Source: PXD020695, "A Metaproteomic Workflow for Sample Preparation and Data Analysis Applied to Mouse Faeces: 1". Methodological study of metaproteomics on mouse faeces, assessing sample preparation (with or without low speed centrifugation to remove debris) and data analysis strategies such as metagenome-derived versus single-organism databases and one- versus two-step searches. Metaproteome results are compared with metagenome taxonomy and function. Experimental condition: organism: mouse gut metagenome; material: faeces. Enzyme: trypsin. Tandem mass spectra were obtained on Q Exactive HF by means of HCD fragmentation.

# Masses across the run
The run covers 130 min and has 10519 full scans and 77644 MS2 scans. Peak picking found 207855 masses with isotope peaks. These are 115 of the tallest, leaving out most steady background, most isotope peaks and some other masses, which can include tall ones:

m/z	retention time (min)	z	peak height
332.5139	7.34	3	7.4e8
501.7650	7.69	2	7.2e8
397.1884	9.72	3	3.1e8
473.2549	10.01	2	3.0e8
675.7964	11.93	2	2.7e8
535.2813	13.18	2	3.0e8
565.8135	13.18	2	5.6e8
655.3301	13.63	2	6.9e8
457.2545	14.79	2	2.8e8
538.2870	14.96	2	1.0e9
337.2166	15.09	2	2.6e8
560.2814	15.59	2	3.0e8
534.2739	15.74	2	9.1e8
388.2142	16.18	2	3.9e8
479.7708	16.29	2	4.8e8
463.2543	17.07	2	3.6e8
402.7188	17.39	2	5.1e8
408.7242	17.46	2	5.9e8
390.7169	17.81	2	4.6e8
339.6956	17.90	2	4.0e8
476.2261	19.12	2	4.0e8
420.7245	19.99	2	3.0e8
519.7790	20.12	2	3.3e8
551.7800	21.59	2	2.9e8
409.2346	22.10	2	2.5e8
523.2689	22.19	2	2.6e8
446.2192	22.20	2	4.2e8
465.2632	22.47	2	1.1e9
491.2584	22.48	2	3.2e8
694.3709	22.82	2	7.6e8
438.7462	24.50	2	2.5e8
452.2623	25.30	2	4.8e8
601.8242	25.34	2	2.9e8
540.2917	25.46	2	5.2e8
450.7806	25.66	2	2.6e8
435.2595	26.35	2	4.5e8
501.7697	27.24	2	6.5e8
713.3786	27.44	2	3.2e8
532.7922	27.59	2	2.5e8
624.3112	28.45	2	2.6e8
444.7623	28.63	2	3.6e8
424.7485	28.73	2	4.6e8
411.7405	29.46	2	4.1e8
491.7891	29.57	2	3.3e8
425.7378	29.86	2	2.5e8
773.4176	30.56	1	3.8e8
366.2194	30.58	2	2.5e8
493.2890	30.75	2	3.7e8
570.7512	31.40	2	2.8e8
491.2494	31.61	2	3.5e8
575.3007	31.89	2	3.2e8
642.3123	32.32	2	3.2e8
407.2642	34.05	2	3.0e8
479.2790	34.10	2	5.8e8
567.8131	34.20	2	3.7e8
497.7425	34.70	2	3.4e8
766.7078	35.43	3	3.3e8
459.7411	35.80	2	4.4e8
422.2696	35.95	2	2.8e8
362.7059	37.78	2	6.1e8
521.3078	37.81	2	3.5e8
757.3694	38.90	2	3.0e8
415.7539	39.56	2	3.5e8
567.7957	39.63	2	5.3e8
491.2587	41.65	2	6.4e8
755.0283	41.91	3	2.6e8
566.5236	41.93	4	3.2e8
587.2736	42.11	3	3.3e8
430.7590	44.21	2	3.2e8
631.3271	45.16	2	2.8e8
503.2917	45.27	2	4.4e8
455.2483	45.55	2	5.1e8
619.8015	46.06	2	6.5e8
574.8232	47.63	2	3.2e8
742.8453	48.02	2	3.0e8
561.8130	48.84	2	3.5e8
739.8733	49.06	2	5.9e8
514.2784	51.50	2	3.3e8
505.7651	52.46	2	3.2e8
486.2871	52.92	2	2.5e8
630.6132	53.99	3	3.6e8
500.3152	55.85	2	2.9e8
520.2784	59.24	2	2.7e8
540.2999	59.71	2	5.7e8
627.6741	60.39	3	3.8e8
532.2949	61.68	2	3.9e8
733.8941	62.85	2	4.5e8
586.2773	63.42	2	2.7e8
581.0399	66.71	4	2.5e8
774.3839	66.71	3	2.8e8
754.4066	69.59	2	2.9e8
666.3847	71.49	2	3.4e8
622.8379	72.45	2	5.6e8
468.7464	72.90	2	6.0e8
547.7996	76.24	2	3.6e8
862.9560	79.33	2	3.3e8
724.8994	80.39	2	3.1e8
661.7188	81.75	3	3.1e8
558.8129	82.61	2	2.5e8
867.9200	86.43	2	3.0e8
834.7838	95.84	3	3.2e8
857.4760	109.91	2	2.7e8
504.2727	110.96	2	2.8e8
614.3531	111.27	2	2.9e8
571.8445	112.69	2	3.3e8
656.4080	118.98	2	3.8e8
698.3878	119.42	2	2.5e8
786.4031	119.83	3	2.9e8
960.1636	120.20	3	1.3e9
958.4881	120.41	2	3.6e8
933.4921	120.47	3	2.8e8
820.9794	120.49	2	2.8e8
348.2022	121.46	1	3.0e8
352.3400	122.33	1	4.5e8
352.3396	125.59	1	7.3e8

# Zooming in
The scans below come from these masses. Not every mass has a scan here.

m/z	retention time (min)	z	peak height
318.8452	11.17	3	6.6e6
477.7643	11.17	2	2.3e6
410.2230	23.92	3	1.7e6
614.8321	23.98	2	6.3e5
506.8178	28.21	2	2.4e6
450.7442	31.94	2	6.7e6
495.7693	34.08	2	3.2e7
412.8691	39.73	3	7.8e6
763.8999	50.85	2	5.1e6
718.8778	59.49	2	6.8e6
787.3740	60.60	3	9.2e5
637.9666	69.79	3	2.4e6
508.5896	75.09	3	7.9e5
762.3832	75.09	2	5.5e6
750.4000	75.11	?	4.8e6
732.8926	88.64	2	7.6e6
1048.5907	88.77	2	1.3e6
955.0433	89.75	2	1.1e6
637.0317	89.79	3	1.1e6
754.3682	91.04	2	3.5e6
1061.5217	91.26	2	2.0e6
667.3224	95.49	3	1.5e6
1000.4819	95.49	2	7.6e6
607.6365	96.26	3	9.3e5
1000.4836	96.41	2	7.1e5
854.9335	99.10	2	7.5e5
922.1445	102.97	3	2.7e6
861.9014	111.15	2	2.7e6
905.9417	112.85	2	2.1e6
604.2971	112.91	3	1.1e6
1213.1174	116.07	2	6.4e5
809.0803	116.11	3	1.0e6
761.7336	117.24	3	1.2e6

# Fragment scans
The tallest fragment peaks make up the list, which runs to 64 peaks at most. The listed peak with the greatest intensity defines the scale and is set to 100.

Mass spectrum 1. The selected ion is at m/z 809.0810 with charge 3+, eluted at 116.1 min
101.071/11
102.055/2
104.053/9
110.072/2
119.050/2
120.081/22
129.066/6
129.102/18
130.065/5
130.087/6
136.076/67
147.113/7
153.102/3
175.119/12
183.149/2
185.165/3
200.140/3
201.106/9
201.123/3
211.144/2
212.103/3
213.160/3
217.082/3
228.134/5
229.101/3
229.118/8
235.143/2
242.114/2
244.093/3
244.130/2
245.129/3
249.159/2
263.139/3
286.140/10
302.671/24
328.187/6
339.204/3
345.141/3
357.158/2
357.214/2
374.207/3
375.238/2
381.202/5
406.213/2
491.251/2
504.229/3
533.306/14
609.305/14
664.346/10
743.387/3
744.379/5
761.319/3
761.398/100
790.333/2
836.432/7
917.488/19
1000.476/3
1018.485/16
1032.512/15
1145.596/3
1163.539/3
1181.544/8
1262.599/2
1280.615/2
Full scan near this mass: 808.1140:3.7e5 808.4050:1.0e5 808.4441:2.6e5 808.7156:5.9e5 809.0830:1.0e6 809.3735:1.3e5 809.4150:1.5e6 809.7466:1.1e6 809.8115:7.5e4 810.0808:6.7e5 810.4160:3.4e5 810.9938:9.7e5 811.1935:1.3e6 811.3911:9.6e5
Likeliest peptide: GVGSFGDTSPLYVIDGVPMGTSIR
Estimated confidence: 0.90
Fragment annotation:
104.053: immonium M
120.081: immonium F
129.102: a2
136.076: immonium Y
175.119: y1
183.149: int(PL-CO)
185.165: int(VI-CO)
201.106: int(PM-CO)
201.123: int(SI)
211.144: int(PL)
213.160: int(VI)
217.082: int(DT)
229.101: int(PM)
229.118: int(ID)
235.143: int(YV-CO)
244.130: int(VGS)
263.139: int(YV)
286.140: int(TSP)
328.187: int(VID)
374.207: int(PLY)
375.238: y3
381.202: y7 2+
491.251: int(YVID)
533.306: y5
664.346: y6
743.387: y7-H2O
744.379: y7-NH3
761.398: y7
790.333: b9-H2O
917.488: y9
1000.476: b11-H2O
1018.485: b11
1032.512: y10
1145.596: y11
1163.539: b12-H2O
1181.544: b12
1262.599: b13-H2O
1280.615: b13

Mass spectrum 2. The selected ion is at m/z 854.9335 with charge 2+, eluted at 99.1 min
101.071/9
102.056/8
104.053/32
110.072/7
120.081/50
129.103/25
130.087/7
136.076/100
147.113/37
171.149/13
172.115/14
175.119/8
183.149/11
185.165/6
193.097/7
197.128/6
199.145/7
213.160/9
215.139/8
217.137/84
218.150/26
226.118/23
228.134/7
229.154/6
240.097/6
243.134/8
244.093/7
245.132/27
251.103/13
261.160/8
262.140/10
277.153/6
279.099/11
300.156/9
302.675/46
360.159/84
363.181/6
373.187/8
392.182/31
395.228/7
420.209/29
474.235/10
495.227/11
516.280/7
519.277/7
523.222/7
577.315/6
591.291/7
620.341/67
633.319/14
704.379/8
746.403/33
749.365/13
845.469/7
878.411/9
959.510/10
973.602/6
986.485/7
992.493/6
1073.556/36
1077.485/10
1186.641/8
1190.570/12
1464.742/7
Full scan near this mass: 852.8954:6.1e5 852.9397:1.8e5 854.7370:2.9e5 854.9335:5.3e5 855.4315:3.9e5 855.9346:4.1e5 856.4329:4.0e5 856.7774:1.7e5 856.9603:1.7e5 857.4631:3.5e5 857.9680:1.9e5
Likeliest peptide: MLDYLNNVLNVSDAK
Estimated confidence: 0.99
Fragment annotation:
104.053: immonium M
129.103: y1-H2O
130.087: y1-NH3
136.076: immonium Y
147.113: y1
185.165: int(VL-CO)
213.160: int(VL)
217.137: a2
218.150: y2
228.134: int(LN)
245.132: b2
251.103: int(DY-CO)
277.153: int(YL)
279.099: int(DY)
360.159: b3
392.182: int(LDY)
420.209: y4
495.227: a4
519.277: y5
523.222: b4
633.319: y6
746.403: y7
845.469: y8
959.510: y9
1073.556: y10
1186.641: y11
1464.742: y13

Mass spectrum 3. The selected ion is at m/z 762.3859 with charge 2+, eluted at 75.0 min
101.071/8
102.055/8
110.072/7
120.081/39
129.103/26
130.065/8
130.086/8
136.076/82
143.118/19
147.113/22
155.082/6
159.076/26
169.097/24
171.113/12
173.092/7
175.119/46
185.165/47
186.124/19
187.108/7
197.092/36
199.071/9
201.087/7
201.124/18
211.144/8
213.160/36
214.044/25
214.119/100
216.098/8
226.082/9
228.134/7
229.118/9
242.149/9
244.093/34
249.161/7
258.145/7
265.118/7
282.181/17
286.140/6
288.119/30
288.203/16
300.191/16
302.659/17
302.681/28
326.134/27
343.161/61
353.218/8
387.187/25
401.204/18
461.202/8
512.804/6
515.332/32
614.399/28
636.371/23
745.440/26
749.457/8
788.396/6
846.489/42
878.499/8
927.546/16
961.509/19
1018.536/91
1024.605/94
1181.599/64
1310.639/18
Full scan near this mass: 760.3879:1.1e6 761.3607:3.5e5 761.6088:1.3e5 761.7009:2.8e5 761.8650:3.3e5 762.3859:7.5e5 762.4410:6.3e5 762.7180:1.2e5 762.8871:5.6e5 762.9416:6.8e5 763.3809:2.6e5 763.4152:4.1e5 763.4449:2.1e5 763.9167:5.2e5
Likeliest peptide: VNEYGDTMVNLIR
Estimated confidence: 0.99
Fragment annotation:
102.055: immonium E
136.076: immonium Y
175.119: y1
186.124: a2
197.092: b2-NH3
214.119: b2
216.098: int(NE-CO)
226.082: int(NE-H2O)
228.134: int(NL)
244.093: int(NE)
288.203: y2
326.134: b3-NH3
343.161: b3
515.332: y4
614.399: y5
745.440: y6
846.489: y7
961.509: y8
1018.536: y9
1181.599: y10
1310.639: y11

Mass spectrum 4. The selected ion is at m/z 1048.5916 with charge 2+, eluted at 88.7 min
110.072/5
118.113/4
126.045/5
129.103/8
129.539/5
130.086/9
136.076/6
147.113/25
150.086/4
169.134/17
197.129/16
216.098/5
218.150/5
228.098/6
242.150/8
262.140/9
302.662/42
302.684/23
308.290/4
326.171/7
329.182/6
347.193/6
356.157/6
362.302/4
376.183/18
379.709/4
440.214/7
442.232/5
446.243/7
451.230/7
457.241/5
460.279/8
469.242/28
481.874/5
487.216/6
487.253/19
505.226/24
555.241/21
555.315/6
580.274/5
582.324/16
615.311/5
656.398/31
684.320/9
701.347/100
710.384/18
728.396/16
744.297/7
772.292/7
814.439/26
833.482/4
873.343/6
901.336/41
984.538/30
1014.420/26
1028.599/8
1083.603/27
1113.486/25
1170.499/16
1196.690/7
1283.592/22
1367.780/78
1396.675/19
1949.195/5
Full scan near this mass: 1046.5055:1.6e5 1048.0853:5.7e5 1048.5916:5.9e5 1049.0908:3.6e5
Likeliest peptide: IGTSGALQPELTIGTPVIAEK with an M+1 precursor
Estimated confidence: 0.90
Fragment annotation:
129.103: y1-H2O
130.086: y1-NH3
147.113: y1
216.098: int(SGA)
242.150: int(GAL)
329.182: y3-H2O
347.193: y3
460.279: y4
469.242: b6-H2O
487.253: b6
582.324: b7-H2O
656.398: y6
710.384: b8-H2O
728.396: b8
1028.599: y10
1367.780: y13

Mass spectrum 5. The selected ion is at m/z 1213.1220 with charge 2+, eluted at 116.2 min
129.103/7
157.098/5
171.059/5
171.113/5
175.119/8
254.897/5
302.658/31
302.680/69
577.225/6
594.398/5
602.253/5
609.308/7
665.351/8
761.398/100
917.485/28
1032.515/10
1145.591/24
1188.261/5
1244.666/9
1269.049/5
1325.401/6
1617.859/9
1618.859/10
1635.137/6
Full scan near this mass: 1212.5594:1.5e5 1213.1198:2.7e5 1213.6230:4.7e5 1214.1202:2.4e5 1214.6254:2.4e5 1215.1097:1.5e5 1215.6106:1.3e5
Same neutral mass as scan 1, in a different charge state and at about the same time. Recurring here: that scan's y1, y7, y9, y10 and y11.
Likeliest peptide: GVGSFGDTSPLYVIDGVPMGTSIR
Estimated confidence: 0.90
Fragment annotation:
129.103: a2
157.098: b2
175.119: y1
602.253: b7-H2O
761.398: y7
917.485: y9
1032.515: y10
1145.591: y11
1244.666: y12
1617.859: y15
1618.859: y15 iso1

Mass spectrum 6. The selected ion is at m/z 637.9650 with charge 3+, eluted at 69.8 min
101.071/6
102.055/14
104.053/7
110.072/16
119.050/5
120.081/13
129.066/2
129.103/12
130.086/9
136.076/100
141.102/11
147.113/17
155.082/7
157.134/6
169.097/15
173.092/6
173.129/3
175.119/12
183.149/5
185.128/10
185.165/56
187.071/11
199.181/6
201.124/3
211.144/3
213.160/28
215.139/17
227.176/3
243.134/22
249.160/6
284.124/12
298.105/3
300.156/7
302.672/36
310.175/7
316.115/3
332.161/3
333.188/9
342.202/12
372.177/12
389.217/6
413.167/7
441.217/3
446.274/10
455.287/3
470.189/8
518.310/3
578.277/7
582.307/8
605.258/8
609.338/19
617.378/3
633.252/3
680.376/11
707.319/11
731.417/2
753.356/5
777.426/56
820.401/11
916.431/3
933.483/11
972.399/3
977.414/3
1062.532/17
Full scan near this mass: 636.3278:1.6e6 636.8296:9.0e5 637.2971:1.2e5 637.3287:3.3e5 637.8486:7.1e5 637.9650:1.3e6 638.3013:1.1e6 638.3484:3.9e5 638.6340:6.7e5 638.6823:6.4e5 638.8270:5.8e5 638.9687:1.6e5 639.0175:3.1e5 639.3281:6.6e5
Likeliest peptide: LEEMPGEEGYPAYLGSR(+14.02)
Estimated confidence: 0.50
Fragment annotation:
102.055: immonium E
104.053: immonium M
136.076: immonium Y
215.139: a2
243.134: b2
284.124: int(PGE)
298.105: int(GEE-H2O)
316.115: int(GEE)
332.161: int(YPA)
333.188: y3
372.177: b3
389.217: y7 2+
413.167: int(PGEE)
446.274: y4
470.189: int(PGEEG)
609.338: y5
633.252: int(PGEEGY)
680.376: y6
777.426: y7
972.399: b9

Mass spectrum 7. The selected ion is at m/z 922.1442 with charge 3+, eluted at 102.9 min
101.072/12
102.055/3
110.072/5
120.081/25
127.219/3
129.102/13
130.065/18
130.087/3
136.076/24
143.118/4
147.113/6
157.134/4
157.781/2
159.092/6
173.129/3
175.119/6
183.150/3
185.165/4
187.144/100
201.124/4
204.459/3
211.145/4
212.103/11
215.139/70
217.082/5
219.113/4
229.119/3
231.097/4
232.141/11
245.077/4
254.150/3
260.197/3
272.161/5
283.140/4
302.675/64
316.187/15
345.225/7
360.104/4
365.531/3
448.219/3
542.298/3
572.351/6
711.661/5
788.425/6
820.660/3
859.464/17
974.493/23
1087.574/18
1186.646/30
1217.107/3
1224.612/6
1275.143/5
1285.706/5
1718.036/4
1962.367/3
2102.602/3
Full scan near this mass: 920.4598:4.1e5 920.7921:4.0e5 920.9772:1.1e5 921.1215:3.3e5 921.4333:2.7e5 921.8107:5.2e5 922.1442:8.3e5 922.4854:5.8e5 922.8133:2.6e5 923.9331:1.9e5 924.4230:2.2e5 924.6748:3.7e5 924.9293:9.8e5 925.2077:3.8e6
Likeliest peptide: TITPNAQSVEHNWVVIDATDQVLGR with an M+1 precursor
Estimated confidence: 0.99
Fragment annotation:
101.072: immonium Q
102.055: immonium E
110.072: immonium H
159.092: immonium W
175.119: y1
187.144: a2
201.124: int(VE-CO)
212.103: int(PN)
215.139: b2
217.082: int(TD)
229.119: int(VE)
232.141: y2
283.140: int(PNA)
316.187: b3
345.225: y3
572.351: y5
788.425: y7
859.464: y8
974.493: y9
1087.574: y10
1186.646: y11
1224.612: y22 2+
1275.143: y23 2+
1285.706: y12

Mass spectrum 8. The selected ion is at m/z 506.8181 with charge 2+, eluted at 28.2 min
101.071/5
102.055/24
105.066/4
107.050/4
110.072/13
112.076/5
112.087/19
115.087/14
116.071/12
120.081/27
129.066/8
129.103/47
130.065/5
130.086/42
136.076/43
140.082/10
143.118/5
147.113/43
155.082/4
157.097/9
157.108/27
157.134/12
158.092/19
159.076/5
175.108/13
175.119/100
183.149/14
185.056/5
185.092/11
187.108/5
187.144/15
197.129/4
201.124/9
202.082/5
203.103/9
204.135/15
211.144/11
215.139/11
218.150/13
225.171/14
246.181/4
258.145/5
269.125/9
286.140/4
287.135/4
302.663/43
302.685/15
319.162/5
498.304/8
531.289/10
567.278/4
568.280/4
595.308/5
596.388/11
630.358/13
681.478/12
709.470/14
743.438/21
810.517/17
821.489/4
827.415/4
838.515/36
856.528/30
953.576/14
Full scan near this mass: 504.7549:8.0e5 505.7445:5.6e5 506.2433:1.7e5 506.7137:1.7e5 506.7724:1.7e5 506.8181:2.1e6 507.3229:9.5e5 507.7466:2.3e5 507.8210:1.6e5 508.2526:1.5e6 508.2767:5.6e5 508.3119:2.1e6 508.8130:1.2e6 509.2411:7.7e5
Likeliest peptide: RLIVGGLER
Estimated confidence: 0.98
Fragment annotation:
102.055: immonium E
112.087: immonium R-NH3
157.108: y1-H2O
158.092: y1-NH3
175.119: y1
287.135: y2-NH3
498.304: precursor-NH3 2+
531.289: y5
596.388: b6
630.358: y6
681.478: a7
709.470: b7
743.438: y7
810.517: a8
821.489: b8-NH3
838.515: b8
856.528: y8

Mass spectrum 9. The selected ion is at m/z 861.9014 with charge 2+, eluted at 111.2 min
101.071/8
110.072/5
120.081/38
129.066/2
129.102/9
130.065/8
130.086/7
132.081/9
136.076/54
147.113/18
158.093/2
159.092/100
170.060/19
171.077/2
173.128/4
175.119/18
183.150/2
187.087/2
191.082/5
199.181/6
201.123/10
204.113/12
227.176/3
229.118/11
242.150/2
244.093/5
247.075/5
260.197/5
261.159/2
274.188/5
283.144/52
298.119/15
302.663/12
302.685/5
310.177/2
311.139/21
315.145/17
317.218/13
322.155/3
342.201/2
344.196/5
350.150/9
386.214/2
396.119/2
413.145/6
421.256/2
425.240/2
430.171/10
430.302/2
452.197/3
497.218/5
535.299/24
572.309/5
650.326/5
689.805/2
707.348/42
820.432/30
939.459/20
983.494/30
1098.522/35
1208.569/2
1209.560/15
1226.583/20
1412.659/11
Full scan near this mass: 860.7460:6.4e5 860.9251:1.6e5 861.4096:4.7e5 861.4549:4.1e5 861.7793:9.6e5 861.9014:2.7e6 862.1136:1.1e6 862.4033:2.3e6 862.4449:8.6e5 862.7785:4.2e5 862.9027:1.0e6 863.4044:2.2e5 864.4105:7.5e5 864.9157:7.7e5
Likeliest peptide: FYWQDYLGDNFVR
Estimated confidence: 0.99
Fragment annotation:
101.071: immonium Q
120.081: immonium F
136.076: immonium Y
158.093: y1-NH3
159.092: immonium W
175.119: y1
244.093: int(QD)
274.188: y2
283.144: a2
311.139: b2
315.145: int(WQ)
322.155: int(YW-CO)
350.150: int(YW)
421.256: y3
430.171: int(WQD)
497.218: b3
535.299: y4
650.326: y5
707.348: y6
820.432: y7
983.494: y8
1098.522: y9
1208.569: y10-H2O
1209.560: y10-NH3
1226.583: y10
1412.659: y11

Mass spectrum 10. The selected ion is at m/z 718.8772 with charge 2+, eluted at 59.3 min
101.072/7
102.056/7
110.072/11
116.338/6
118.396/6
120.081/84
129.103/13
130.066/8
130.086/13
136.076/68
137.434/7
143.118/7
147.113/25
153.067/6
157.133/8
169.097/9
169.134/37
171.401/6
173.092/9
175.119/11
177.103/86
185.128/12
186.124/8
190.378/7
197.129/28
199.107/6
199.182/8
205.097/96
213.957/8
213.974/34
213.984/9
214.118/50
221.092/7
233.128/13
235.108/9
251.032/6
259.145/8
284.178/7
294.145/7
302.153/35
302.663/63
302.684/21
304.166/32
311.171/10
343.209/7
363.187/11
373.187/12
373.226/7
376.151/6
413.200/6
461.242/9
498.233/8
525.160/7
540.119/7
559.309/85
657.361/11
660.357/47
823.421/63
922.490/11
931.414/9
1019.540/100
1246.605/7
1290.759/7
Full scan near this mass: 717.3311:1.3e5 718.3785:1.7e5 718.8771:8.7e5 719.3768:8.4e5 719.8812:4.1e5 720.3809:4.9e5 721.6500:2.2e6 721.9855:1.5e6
Likeliest peptide: GFVNPVYTPVTDK
Estimated confidence: 0.99
Fragment annotation:
120.081: immonium F
129.103: y1-H2O
130.086: y1-NH3
136.076: immonium Y
147.113: y1
169.134: int(PV-CO)
177.103: a2
186.124: int(VN-CO)
197.129: int(PV)
199.107: int(TP)
205.097: b2
214.118: int(VN)
304.166: b3
311.171: int(VNP)
363.187: y3
413.200: int(PVTD)
461.242: int(PVYT)
498.233: b5-NH3
559.309: y5
657.361: int(PVYTPV)
660.357: y6
823.421: y7
922.490: y8
1019.540: y9

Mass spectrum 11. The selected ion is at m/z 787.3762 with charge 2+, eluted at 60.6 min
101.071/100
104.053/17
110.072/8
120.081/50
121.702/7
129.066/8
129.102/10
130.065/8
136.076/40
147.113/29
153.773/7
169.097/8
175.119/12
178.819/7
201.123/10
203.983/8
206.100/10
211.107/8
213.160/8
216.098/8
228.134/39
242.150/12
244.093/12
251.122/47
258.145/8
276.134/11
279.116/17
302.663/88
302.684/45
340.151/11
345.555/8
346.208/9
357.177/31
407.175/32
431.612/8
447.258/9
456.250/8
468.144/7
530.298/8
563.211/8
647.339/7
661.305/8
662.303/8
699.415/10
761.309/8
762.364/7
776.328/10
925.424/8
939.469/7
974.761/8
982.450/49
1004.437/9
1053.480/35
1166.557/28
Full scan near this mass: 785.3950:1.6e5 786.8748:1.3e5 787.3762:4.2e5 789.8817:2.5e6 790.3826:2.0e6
Likeliest peptide: MFQLAGYDEATAQK with an M+1 precursor
Estimated confidence: 0.99
Fragment annotation:
101.071: immonium Q
104.053: immonium M
120.081: immonium F
129.102: y1-H2O
136.076: immonium Y
147.113: y1
242.150: int(LAG)
251.122: a2
258.145: y2-NH3
279.116: b2
346.208: y3
407.175: b3
447.258: y4
647.339: y6
762.364: y7
925.424: y8
982.450: y9
1053.480: y10
1166.557: y11

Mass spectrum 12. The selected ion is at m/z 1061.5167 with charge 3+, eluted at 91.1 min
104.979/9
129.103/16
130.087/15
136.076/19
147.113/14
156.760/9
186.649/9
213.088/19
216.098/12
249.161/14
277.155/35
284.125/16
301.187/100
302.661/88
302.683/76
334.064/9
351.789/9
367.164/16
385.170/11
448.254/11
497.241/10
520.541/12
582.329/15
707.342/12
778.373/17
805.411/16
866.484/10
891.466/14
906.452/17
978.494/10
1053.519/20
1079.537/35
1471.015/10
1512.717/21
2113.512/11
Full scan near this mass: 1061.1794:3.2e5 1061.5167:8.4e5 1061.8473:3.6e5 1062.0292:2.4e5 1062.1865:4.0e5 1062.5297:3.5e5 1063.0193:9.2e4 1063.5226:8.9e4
Likeliest peptide: NTSQYIIDGGGTTPDVPGETVTSLNESFPGK with an M+1 precursor
Estimated confidence: 0.90
Fragment annotation:
129.103: y1-H2O
130.087: y1-NH3
136.076: immonium Y
147.113: y1
216.098: b2
284.125: int(PGE)
301.187: y3
385.170: int(PGET)
448.254: y4
707.342: b6
778.373: y7
891.466: y8
978.494: y9
1079.537: y10

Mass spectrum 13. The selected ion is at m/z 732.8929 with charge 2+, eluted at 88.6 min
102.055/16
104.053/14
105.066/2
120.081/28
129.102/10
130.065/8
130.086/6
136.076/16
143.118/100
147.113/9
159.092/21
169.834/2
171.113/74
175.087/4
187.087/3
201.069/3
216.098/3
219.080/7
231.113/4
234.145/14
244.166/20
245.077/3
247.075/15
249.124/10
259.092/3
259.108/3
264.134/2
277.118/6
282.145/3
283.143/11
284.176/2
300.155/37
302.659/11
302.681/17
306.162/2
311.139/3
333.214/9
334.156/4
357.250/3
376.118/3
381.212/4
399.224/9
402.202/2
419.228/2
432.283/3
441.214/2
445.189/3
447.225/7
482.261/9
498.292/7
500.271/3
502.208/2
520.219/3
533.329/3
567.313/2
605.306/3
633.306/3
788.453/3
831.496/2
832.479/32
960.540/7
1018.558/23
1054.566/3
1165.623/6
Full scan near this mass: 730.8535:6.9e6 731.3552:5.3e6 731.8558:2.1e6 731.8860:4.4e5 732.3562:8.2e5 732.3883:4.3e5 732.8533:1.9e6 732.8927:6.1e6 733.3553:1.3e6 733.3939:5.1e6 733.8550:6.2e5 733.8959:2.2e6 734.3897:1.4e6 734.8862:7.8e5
Likeliest peptide: GIEFWTPTTVVSK
Estimated confidence: 0.99
Fragment annotation:
102.055: immonium E
120.081: immonium F
129.102: y1-H2O
130.086: y1-NH3
143.118: a2
147.113: y1
159.092: immonium W
171.113: b2
234.145: y2
249.124: int(EF-CO)
259.108: int(EF-H2O)
277.118: int(EF)
282.145: b3-H2O
300.155: b3
306.162: int(FW-CO)
333.214: y3
334.156: int(FW)
399.224: int(PTTV)
419.228: a4
432.283: y4
447.225: b4
498.292: int(PTTVV)
533.329: y5
605.306: a5
633.306: b5
832.479: y8
1018.558: y9
1165.623: y10

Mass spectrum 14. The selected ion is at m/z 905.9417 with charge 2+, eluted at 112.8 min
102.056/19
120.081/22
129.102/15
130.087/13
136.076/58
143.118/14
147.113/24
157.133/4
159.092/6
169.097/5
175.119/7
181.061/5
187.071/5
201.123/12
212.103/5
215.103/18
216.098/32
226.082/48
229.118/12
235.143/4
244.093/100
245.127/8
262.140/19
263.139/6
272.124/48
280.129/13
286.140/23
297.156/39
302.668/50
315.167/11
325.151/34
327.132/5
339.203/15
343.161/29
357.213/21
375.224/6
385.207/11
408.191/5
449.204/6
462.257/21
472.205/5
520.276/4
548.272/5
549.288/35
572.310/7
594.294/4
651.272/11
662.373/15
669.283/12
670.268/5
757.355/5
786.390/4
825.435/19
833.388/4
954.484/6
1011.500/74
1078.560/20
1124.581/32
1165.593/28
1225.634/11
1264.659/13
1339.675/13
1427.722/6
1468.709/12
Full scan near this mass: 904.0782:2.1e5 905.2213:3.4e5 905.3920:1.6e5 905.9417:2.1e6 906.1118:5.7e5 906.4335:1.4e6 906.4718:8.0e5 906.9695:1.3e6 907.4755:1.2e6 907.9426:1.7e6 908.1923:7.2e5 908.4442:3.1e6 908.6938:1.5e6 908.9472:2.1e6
Likeliest peptide: ENVENTLGEYLSSLDK
Estimated confidence: 0.99
Fragment annotation:
102.056: a1
129.102: y1-H2O
130.087: y1-NH3
136.076: immonium Y
147.113: y1
187.071: int(GE)
201.123: int(LS)
216.098: a2
226.082: b2-H2O
229.118: int(VE)
244.093: b2
262.140: y2
315.167: a3
325.151: b3-H2O
343.161: b3
357.213: y3-H2O
375.224: y3
462.257: y4
472.205: b4
549.288: y5
662.373: y6
669.283: b6-H2O
670.268: b6-NH3
825.435: y7
954.484: y8
1011.500: y9
1124.581: y10
1225.634: y11
1339.675: y12
1468.709: y13

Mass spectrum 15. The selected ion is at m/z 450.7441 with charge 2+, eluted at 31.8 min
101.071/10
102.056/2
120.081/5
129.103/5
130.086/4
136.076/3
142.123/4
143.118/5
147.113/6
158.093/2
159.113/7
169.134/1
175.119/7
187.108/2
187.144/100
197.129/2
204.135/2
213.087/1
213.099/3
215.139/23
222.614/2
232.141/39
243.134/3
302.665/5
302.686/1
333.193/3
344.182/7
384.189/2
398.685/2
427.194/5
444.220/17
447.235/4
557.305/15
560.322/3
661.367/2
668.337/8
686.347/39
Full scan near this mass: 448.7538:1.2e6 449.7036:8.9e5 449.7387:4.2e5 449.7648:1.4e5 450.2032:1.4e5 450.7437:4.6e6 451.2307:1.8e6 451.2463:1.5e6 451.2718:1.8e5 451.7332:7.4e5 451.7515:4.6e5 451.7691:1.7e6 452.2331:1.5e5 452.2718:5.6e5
Likeliest peptide: TIELPDGR
Estimated confidence: 0.95
Fragment annotation:
102.056: immonium E
158.093: y1-NH3
175.119: y1
187.144: a2
197.129: b2-H2O
213.087: int(PD)
215.139: b2
222.614: y4 2+
232.141: y2
243.134: int(IE)
344.182: b3
427.194: y4-NH3
444.220: y4
557.305: y5
668.337: y6-H2O
686.347: y6

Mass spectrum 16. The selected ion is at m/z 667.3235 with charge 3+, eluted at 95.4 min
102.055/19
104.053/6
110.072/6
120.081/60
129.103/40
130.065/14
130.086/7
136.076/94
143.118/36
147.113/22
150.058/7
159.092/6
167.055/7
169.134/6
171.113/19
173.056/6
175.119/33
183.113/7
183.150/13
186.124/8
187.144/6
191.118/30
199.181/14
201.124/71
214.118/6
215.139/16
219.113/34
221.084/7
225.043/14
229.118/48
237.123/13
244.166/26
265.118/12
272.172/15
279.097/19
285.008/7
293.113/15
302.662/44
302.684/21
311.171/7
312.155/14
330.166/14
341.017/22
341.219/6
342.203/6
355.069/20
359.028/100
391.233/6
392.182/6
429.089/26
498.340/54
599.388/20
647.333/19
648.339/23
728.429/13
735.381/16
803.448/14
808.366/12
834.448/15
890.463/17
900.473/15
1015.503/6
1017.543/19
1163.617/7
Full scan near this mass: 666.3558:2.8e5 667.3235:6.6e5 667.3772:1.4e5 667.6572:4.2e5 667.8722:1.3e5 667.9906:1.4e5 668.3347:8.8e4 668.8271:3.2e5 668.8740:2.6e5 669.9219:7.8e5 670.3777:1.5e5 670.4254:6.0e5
Likeliest peptide: DLLSTYEYDGDETPIIR
Estimated confidence: 0.99
Fragment annotation:
102.055: immonium E
136.076: immonium Y
175.119: y1
201.124: a2
229.118: b2
342.203: b3
498.340: y4
599.388: y5
728.429: y6
900.473: y8
1015.503: y9

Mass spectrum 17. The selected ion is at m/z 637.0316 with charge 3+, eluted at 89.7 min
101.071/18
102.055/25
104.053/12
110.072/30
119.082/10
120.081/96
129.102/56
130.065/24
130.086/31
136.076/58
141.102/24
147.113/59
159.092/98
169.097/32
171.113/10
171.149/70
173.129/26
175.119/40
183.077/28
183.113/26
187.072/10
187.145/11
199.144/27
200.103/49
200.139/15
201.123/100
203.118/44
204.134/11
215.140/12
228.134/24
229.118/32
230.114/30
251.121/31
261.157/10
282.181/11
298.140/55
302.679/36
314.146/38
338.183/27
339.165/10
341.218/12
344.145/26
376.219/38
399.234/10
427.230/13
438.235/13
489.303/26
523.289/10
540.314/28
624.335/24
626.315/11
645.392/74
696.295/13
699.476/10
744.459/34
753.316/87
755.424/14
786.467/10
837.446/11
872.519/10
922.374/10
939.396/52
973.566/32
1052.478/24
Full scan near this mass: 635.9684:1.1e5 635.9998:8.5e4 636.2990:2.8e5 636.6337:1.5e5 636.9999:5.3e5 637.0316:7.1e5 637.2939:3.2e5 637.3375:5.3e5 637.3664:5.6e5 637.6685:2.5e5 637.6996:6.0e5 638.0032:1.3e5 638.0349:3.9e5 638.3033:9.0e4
Likeliest peptide: AQNLLPAEVTQVGVLTQK
Estimated confidence: 0.99
Fragment annotation:
101.071: immonium Q
102.055: immonium E
129.102: y1-H2O
130.086: y1-NH3
147.113: y1
183.077: b2-NH3
200.103: b2
282.181: int(LPA)
298.140: int(PAE)
314.146: b3
341.218: int(NLL)
376.219: y3
399.234: a4
427.230: b4
489.303: y4
523.289: b5-NH3
540.314: b5
626.315: int(PAEVTQ)
645.392: y6
744.459: y7
837.446: b8
872.519: y8
973.566: y9

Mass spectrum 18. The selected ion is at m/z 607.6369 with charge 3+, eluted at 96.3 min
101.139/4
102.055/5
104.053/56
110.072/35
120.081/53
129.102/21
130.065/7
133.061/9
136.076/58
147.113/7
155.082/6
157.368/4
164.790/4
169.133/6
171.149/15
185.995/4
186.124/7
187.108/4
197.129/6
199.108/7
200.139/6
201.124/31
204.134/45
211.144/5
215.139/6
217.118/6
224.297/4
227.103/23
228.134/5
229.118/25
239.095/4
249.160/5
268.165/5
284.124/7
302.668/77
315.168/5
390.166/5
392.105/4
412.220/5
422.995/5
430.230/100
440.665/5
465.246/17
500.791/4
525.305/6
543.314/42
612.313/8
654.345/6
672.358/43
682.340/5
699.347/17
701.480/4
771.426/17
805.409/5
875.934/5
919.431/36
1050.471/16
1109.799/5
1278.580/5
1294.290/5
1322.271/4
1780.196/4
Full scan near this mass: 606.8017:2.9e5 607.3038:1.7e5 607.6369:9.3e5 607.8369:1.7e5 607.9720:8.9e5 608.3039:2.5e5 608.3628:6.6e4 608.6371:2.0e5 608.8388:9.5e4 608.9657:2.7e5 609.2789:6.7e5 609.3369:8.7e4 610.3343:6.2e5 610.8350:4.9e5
Likeliest peptide: DLVHFSYGMVELPEGK
Estimated confidence: 0.99
Fragment annotation:
102.055: immonium E
104.053: immonium M
110.072: immonium H
120.081: immonium F
129.102: y1-H2O
136.076: immonium Y
147.113: y1
186.124: y2-H2O
187.108: y2-NH3
199.108: int(PE-CO)
201.124: a2
204.134: y2
211.144: int(LP)
227.103: int(PE)
229.118: b2
284.124: int(PEG)
315.168: y3-H2O
412.220: y4-H2O
430.230: y4
465.246: b4
525.305: y5-H2O
543.314: y5
612.313: b5
654.345: y6-H2O
672.358: y6
699.347: b6
771.426: y7
919.431: b8
1050.471: b9
1278.580: b11

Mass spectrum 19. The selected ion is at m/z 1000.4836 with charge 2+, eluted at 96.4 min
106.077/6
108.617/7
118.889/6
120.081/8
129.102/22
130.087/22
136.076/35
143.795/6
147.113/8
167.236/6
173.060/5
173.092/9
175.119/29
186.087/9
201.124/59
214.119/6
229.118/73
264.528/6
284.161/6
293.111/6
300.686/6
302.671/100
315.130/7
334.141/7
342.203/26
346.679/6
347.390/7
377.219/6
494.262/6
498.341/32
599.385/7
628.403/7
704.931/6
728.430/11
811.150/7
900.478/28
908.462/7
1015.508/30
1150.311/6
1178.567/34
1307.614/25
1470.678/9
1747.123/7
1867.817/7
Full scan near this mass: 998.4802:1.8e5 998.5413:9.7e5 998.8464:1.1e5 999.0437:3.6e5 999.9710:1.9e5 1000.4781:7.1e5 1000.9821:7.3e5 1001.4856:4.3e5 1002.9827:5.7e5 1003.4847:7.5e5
Same neutral mass as scan 16, in a different charge state. Shared peaks include that scan's b2, b3, y1, y4, y5, y6, y8 and y9.
Likeliest peptide: DLLSTYEYDGDETPIIR
Estimated confidence: 0.99
Fragment annotation:
136.076: immonium Y
175.119: y1
201.124: a2
229.118: b2
293.111: int(YE)
342.203: b3
498.341: y4
599.385: y5
728.430: y6
900.478: y8
1015.508: y9
1178.567: y10
1307.614: y11
1470.678: y12

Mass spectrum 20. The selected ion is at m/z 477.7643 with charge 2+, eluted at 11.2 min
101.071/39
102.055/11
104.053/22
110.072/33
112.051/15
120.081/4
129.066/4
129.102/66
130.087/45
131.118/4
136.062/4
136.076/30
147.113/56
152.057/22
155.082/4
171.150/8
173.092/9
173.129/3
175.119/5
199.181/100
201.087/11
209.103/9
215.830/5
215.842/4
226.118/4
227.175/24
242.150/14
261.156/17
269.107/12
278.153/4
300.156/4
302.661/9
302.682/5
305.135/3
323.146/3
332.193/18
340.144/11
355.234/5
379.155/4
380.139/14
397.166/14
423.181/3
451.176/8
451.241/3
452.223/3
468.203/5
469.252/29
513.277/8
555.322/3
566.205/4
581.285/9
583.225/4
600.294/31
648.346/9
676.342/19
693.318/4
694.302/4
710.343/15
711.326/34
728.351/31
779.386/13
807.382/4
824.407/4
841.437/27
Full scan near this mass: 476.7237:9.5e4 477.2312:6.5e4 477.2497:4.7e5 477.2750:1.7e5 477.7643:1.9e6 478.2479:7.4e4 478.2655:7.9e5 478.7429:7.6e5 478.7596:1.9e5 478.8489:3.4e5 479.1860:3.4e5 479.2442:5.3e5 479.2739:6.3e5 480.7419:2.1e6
Likeliest peptide: ILQMHANK
Estimated confidence: 0.99
Fragment annotation:
101.071: immonium Q
104.053: immonium M
110.072: immonium H
129.102: y1-H2O
130.087: y1-NH3
147.113: y1
199.181: a2
209.103: int(HA)
227.175: b2
242.150: int(LQ)
261.156: y2
269.107: int(MH)
323.146: int(HAN)
332.193: y3
340.144: int(MHA)
355.234: b3
397.166: int(QMH)
451.241: y4-H2O
452.223: y4-NH3
468.203: int(QMHA)
469.252: y4
600.294: y5
711.326: y6-NH3
728.351: y6
824.407: y7-NH3
841.437: y7

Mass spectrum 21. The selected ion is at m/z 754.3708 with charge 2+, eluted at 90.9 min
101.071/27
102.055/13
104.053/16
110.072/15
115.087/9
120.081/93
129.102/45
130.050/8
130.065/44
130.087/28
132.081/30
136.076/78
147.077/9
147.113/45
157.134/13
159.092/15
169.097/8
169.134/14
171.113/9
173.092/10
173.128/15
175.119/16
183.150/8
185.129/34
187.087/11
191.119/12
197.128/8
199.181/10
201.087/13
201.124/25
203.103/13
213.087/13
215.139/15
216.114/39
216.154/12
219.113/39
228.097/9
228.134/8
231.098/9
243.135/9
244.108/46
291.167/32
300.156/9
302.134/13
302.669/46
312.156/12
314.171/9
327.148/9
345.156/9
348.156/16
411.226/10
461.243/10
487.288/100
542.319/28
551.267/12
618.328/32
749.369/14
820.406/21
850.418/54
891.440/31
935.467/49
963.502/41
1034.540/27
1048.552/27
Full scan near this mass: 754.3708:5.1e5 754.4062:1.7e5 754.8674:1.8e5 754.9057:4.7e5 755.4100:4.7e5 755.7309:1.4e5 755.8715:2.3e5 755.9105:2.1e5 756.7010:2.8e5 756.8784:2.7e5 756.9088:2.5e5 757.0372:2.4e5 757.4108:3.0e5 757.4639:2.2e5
Likeliest peptide: GWTEALTMMPVGSK
Estimated confidence: 0.99
Fragment annotation:
102.055: immonium E
104.053: immonium M
129.102: y1-H2O
130.087: y1-NH3
147.113: y1
159.092: immonium W
216.114: a2
244.108: b2
291.167: y3
302.134: int(TEA)
314.171: int(EAL)
327.148: b3-H2O
345.156: b3
487.288: y5
618.328: y6
749.369: y7
850.418: y8
963.502: y9
1034.540: y10

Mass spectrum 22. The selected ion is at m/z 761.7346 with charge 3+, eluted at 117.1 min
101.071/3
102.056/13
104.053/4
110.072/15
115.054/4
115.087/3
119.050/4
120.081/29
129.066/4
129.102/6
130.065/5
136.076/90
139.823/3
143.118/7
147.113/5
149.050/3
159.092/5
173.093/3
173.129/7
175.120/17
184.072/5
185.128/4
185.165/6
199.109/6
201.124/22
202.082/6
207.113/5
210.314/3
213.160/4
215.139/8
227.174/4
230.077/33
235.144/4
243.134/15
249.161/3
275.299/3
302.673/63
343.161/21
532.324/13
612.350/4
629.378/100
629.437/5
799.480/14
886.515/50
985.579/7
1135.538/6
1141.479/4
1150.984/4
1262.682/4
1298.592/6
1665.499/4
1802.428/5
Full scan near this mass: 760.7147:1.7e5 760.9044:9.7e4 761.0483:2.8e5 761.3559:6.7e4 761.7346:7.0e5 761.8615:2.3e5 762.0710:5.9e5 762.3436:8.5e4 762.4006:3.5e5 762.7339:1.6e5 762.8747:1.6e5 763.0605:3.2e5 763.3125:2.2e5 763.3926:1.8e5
Likeliest peptide: NDLEGLEHLNYVSGIPPFLR
Estimated confidence: 0.99
Fragment annotation:
102.056: immonium E
110.072: immonium H
120.081: immonium F
136.076: immonium Y
175.120: y1
202.082: a2
215.139: int(LE-CO)
230.077: b2
243.134: int(LE)
343.161: b3
532.324: y4
612.350: y5-NH3
629.378: y5
799.480: y7
886.515: y8
985.579: y9
1135.538: b10
1262.682: y11
1298.592: b11

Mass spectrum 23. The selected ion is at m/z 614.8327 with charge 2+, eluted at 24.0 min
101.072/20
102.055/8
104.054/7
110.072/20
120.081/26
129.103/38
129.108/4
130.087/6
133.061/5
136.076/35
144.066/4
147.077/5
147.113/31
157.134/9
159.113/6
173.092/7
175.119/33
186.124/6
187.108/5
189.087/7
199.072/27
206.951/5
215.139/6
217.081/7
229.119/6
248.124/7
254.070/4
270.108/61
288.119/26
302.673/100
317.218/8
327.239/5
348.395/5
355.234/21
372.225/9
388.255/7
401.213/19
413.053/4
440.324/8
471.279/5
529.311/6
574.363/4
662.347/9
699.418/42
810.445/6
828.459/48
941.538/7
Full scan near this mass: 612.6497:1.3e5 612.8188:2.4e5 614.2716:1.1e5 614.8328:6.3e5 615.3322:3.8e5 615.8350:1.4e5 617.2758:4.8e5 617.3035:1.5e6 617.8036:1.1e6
Likeliest peptide: DTAIEGLKPER
Estimated confidence: 0.95
Fragment annotation:
102.055: immonium E
175.119: y1
189.087: a2
199.072: b2-H2O
217.081: b2
270.108: b3-H2O
288.119: b3
401.213: y3
471.279: y8 2+
529.311: y4
699.418: y6
810.445: b8-H2O
828.459: b8
941.538: y8

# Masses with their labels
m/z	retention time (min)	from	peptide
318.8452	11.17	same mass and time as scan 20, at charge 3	ILQMHANK
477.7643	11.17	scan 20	ILQMHANK
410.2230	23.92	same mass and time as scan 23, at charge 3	DTAIEGLKPER
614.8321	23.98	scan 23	DTAIEGLKPER
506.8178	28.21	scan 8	RLIVGGLER
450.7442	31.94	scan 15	TIELPDGR
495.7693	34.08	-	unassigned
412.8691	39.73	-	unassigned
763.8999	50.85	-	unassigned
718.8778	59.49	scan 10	GFVNPVYTPVTDK
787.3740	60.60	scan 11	MFQLAGYDEATAQK with an M+1 precursor
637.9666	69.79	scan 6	LEEMPGEEGYPAYLGSR(+14.02) (uncertain)
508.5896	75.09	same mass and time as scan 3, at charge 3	VNEYGDTMVNLIR
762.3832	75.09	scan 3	VNEYGDTMVNLIR
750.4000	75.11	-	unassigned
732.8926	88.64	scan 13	GIEFWTPTTVVSK
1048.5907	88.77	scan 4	IGTSGALQPELTIGTPVIAEK with an M+1 precursor
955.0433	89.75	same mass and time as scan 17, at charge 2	AQNLLPAEVTQVGVLTQK
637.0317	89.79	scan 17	AQNLLPAEVTQVGVLTQK
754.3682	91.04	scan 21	GWTEALTMMPVGSK
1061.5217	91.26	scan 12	NTSQYIIDGGGTTPDVPGETVTSLNESFPGK with an M+1 precursor
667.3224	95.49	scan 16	DLLSTYEYDGDETPIIR
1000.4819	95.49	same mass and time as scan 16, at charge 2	DLLSTYEYDGDETPIIR
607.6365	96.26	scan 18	DLVHFSYGMVELPEGK
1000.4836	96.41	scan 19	DLLSTYEYDGDETPIIR
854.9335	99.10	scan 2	MLDYLNNVLNVSDAK
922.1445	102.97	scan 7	TITPNAQSVEHNWVVIDATDQVLGR with an M+1 precursor
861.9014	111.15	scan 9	FYWQDYLGDNFVR
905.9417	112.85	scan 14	ENVENTLGEYLSSLDK
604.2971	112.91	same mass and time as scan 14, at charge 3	ENVENTLGEYLSSLDK
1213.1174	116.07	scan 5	GVGSFGDTSPLYVIDGVPMGTSIR
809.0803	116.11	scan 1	GVGSFGDTSPLYVIDGVPMGTSIR
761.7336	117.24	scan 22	NDLEGLEHLNYVSGIPPFLR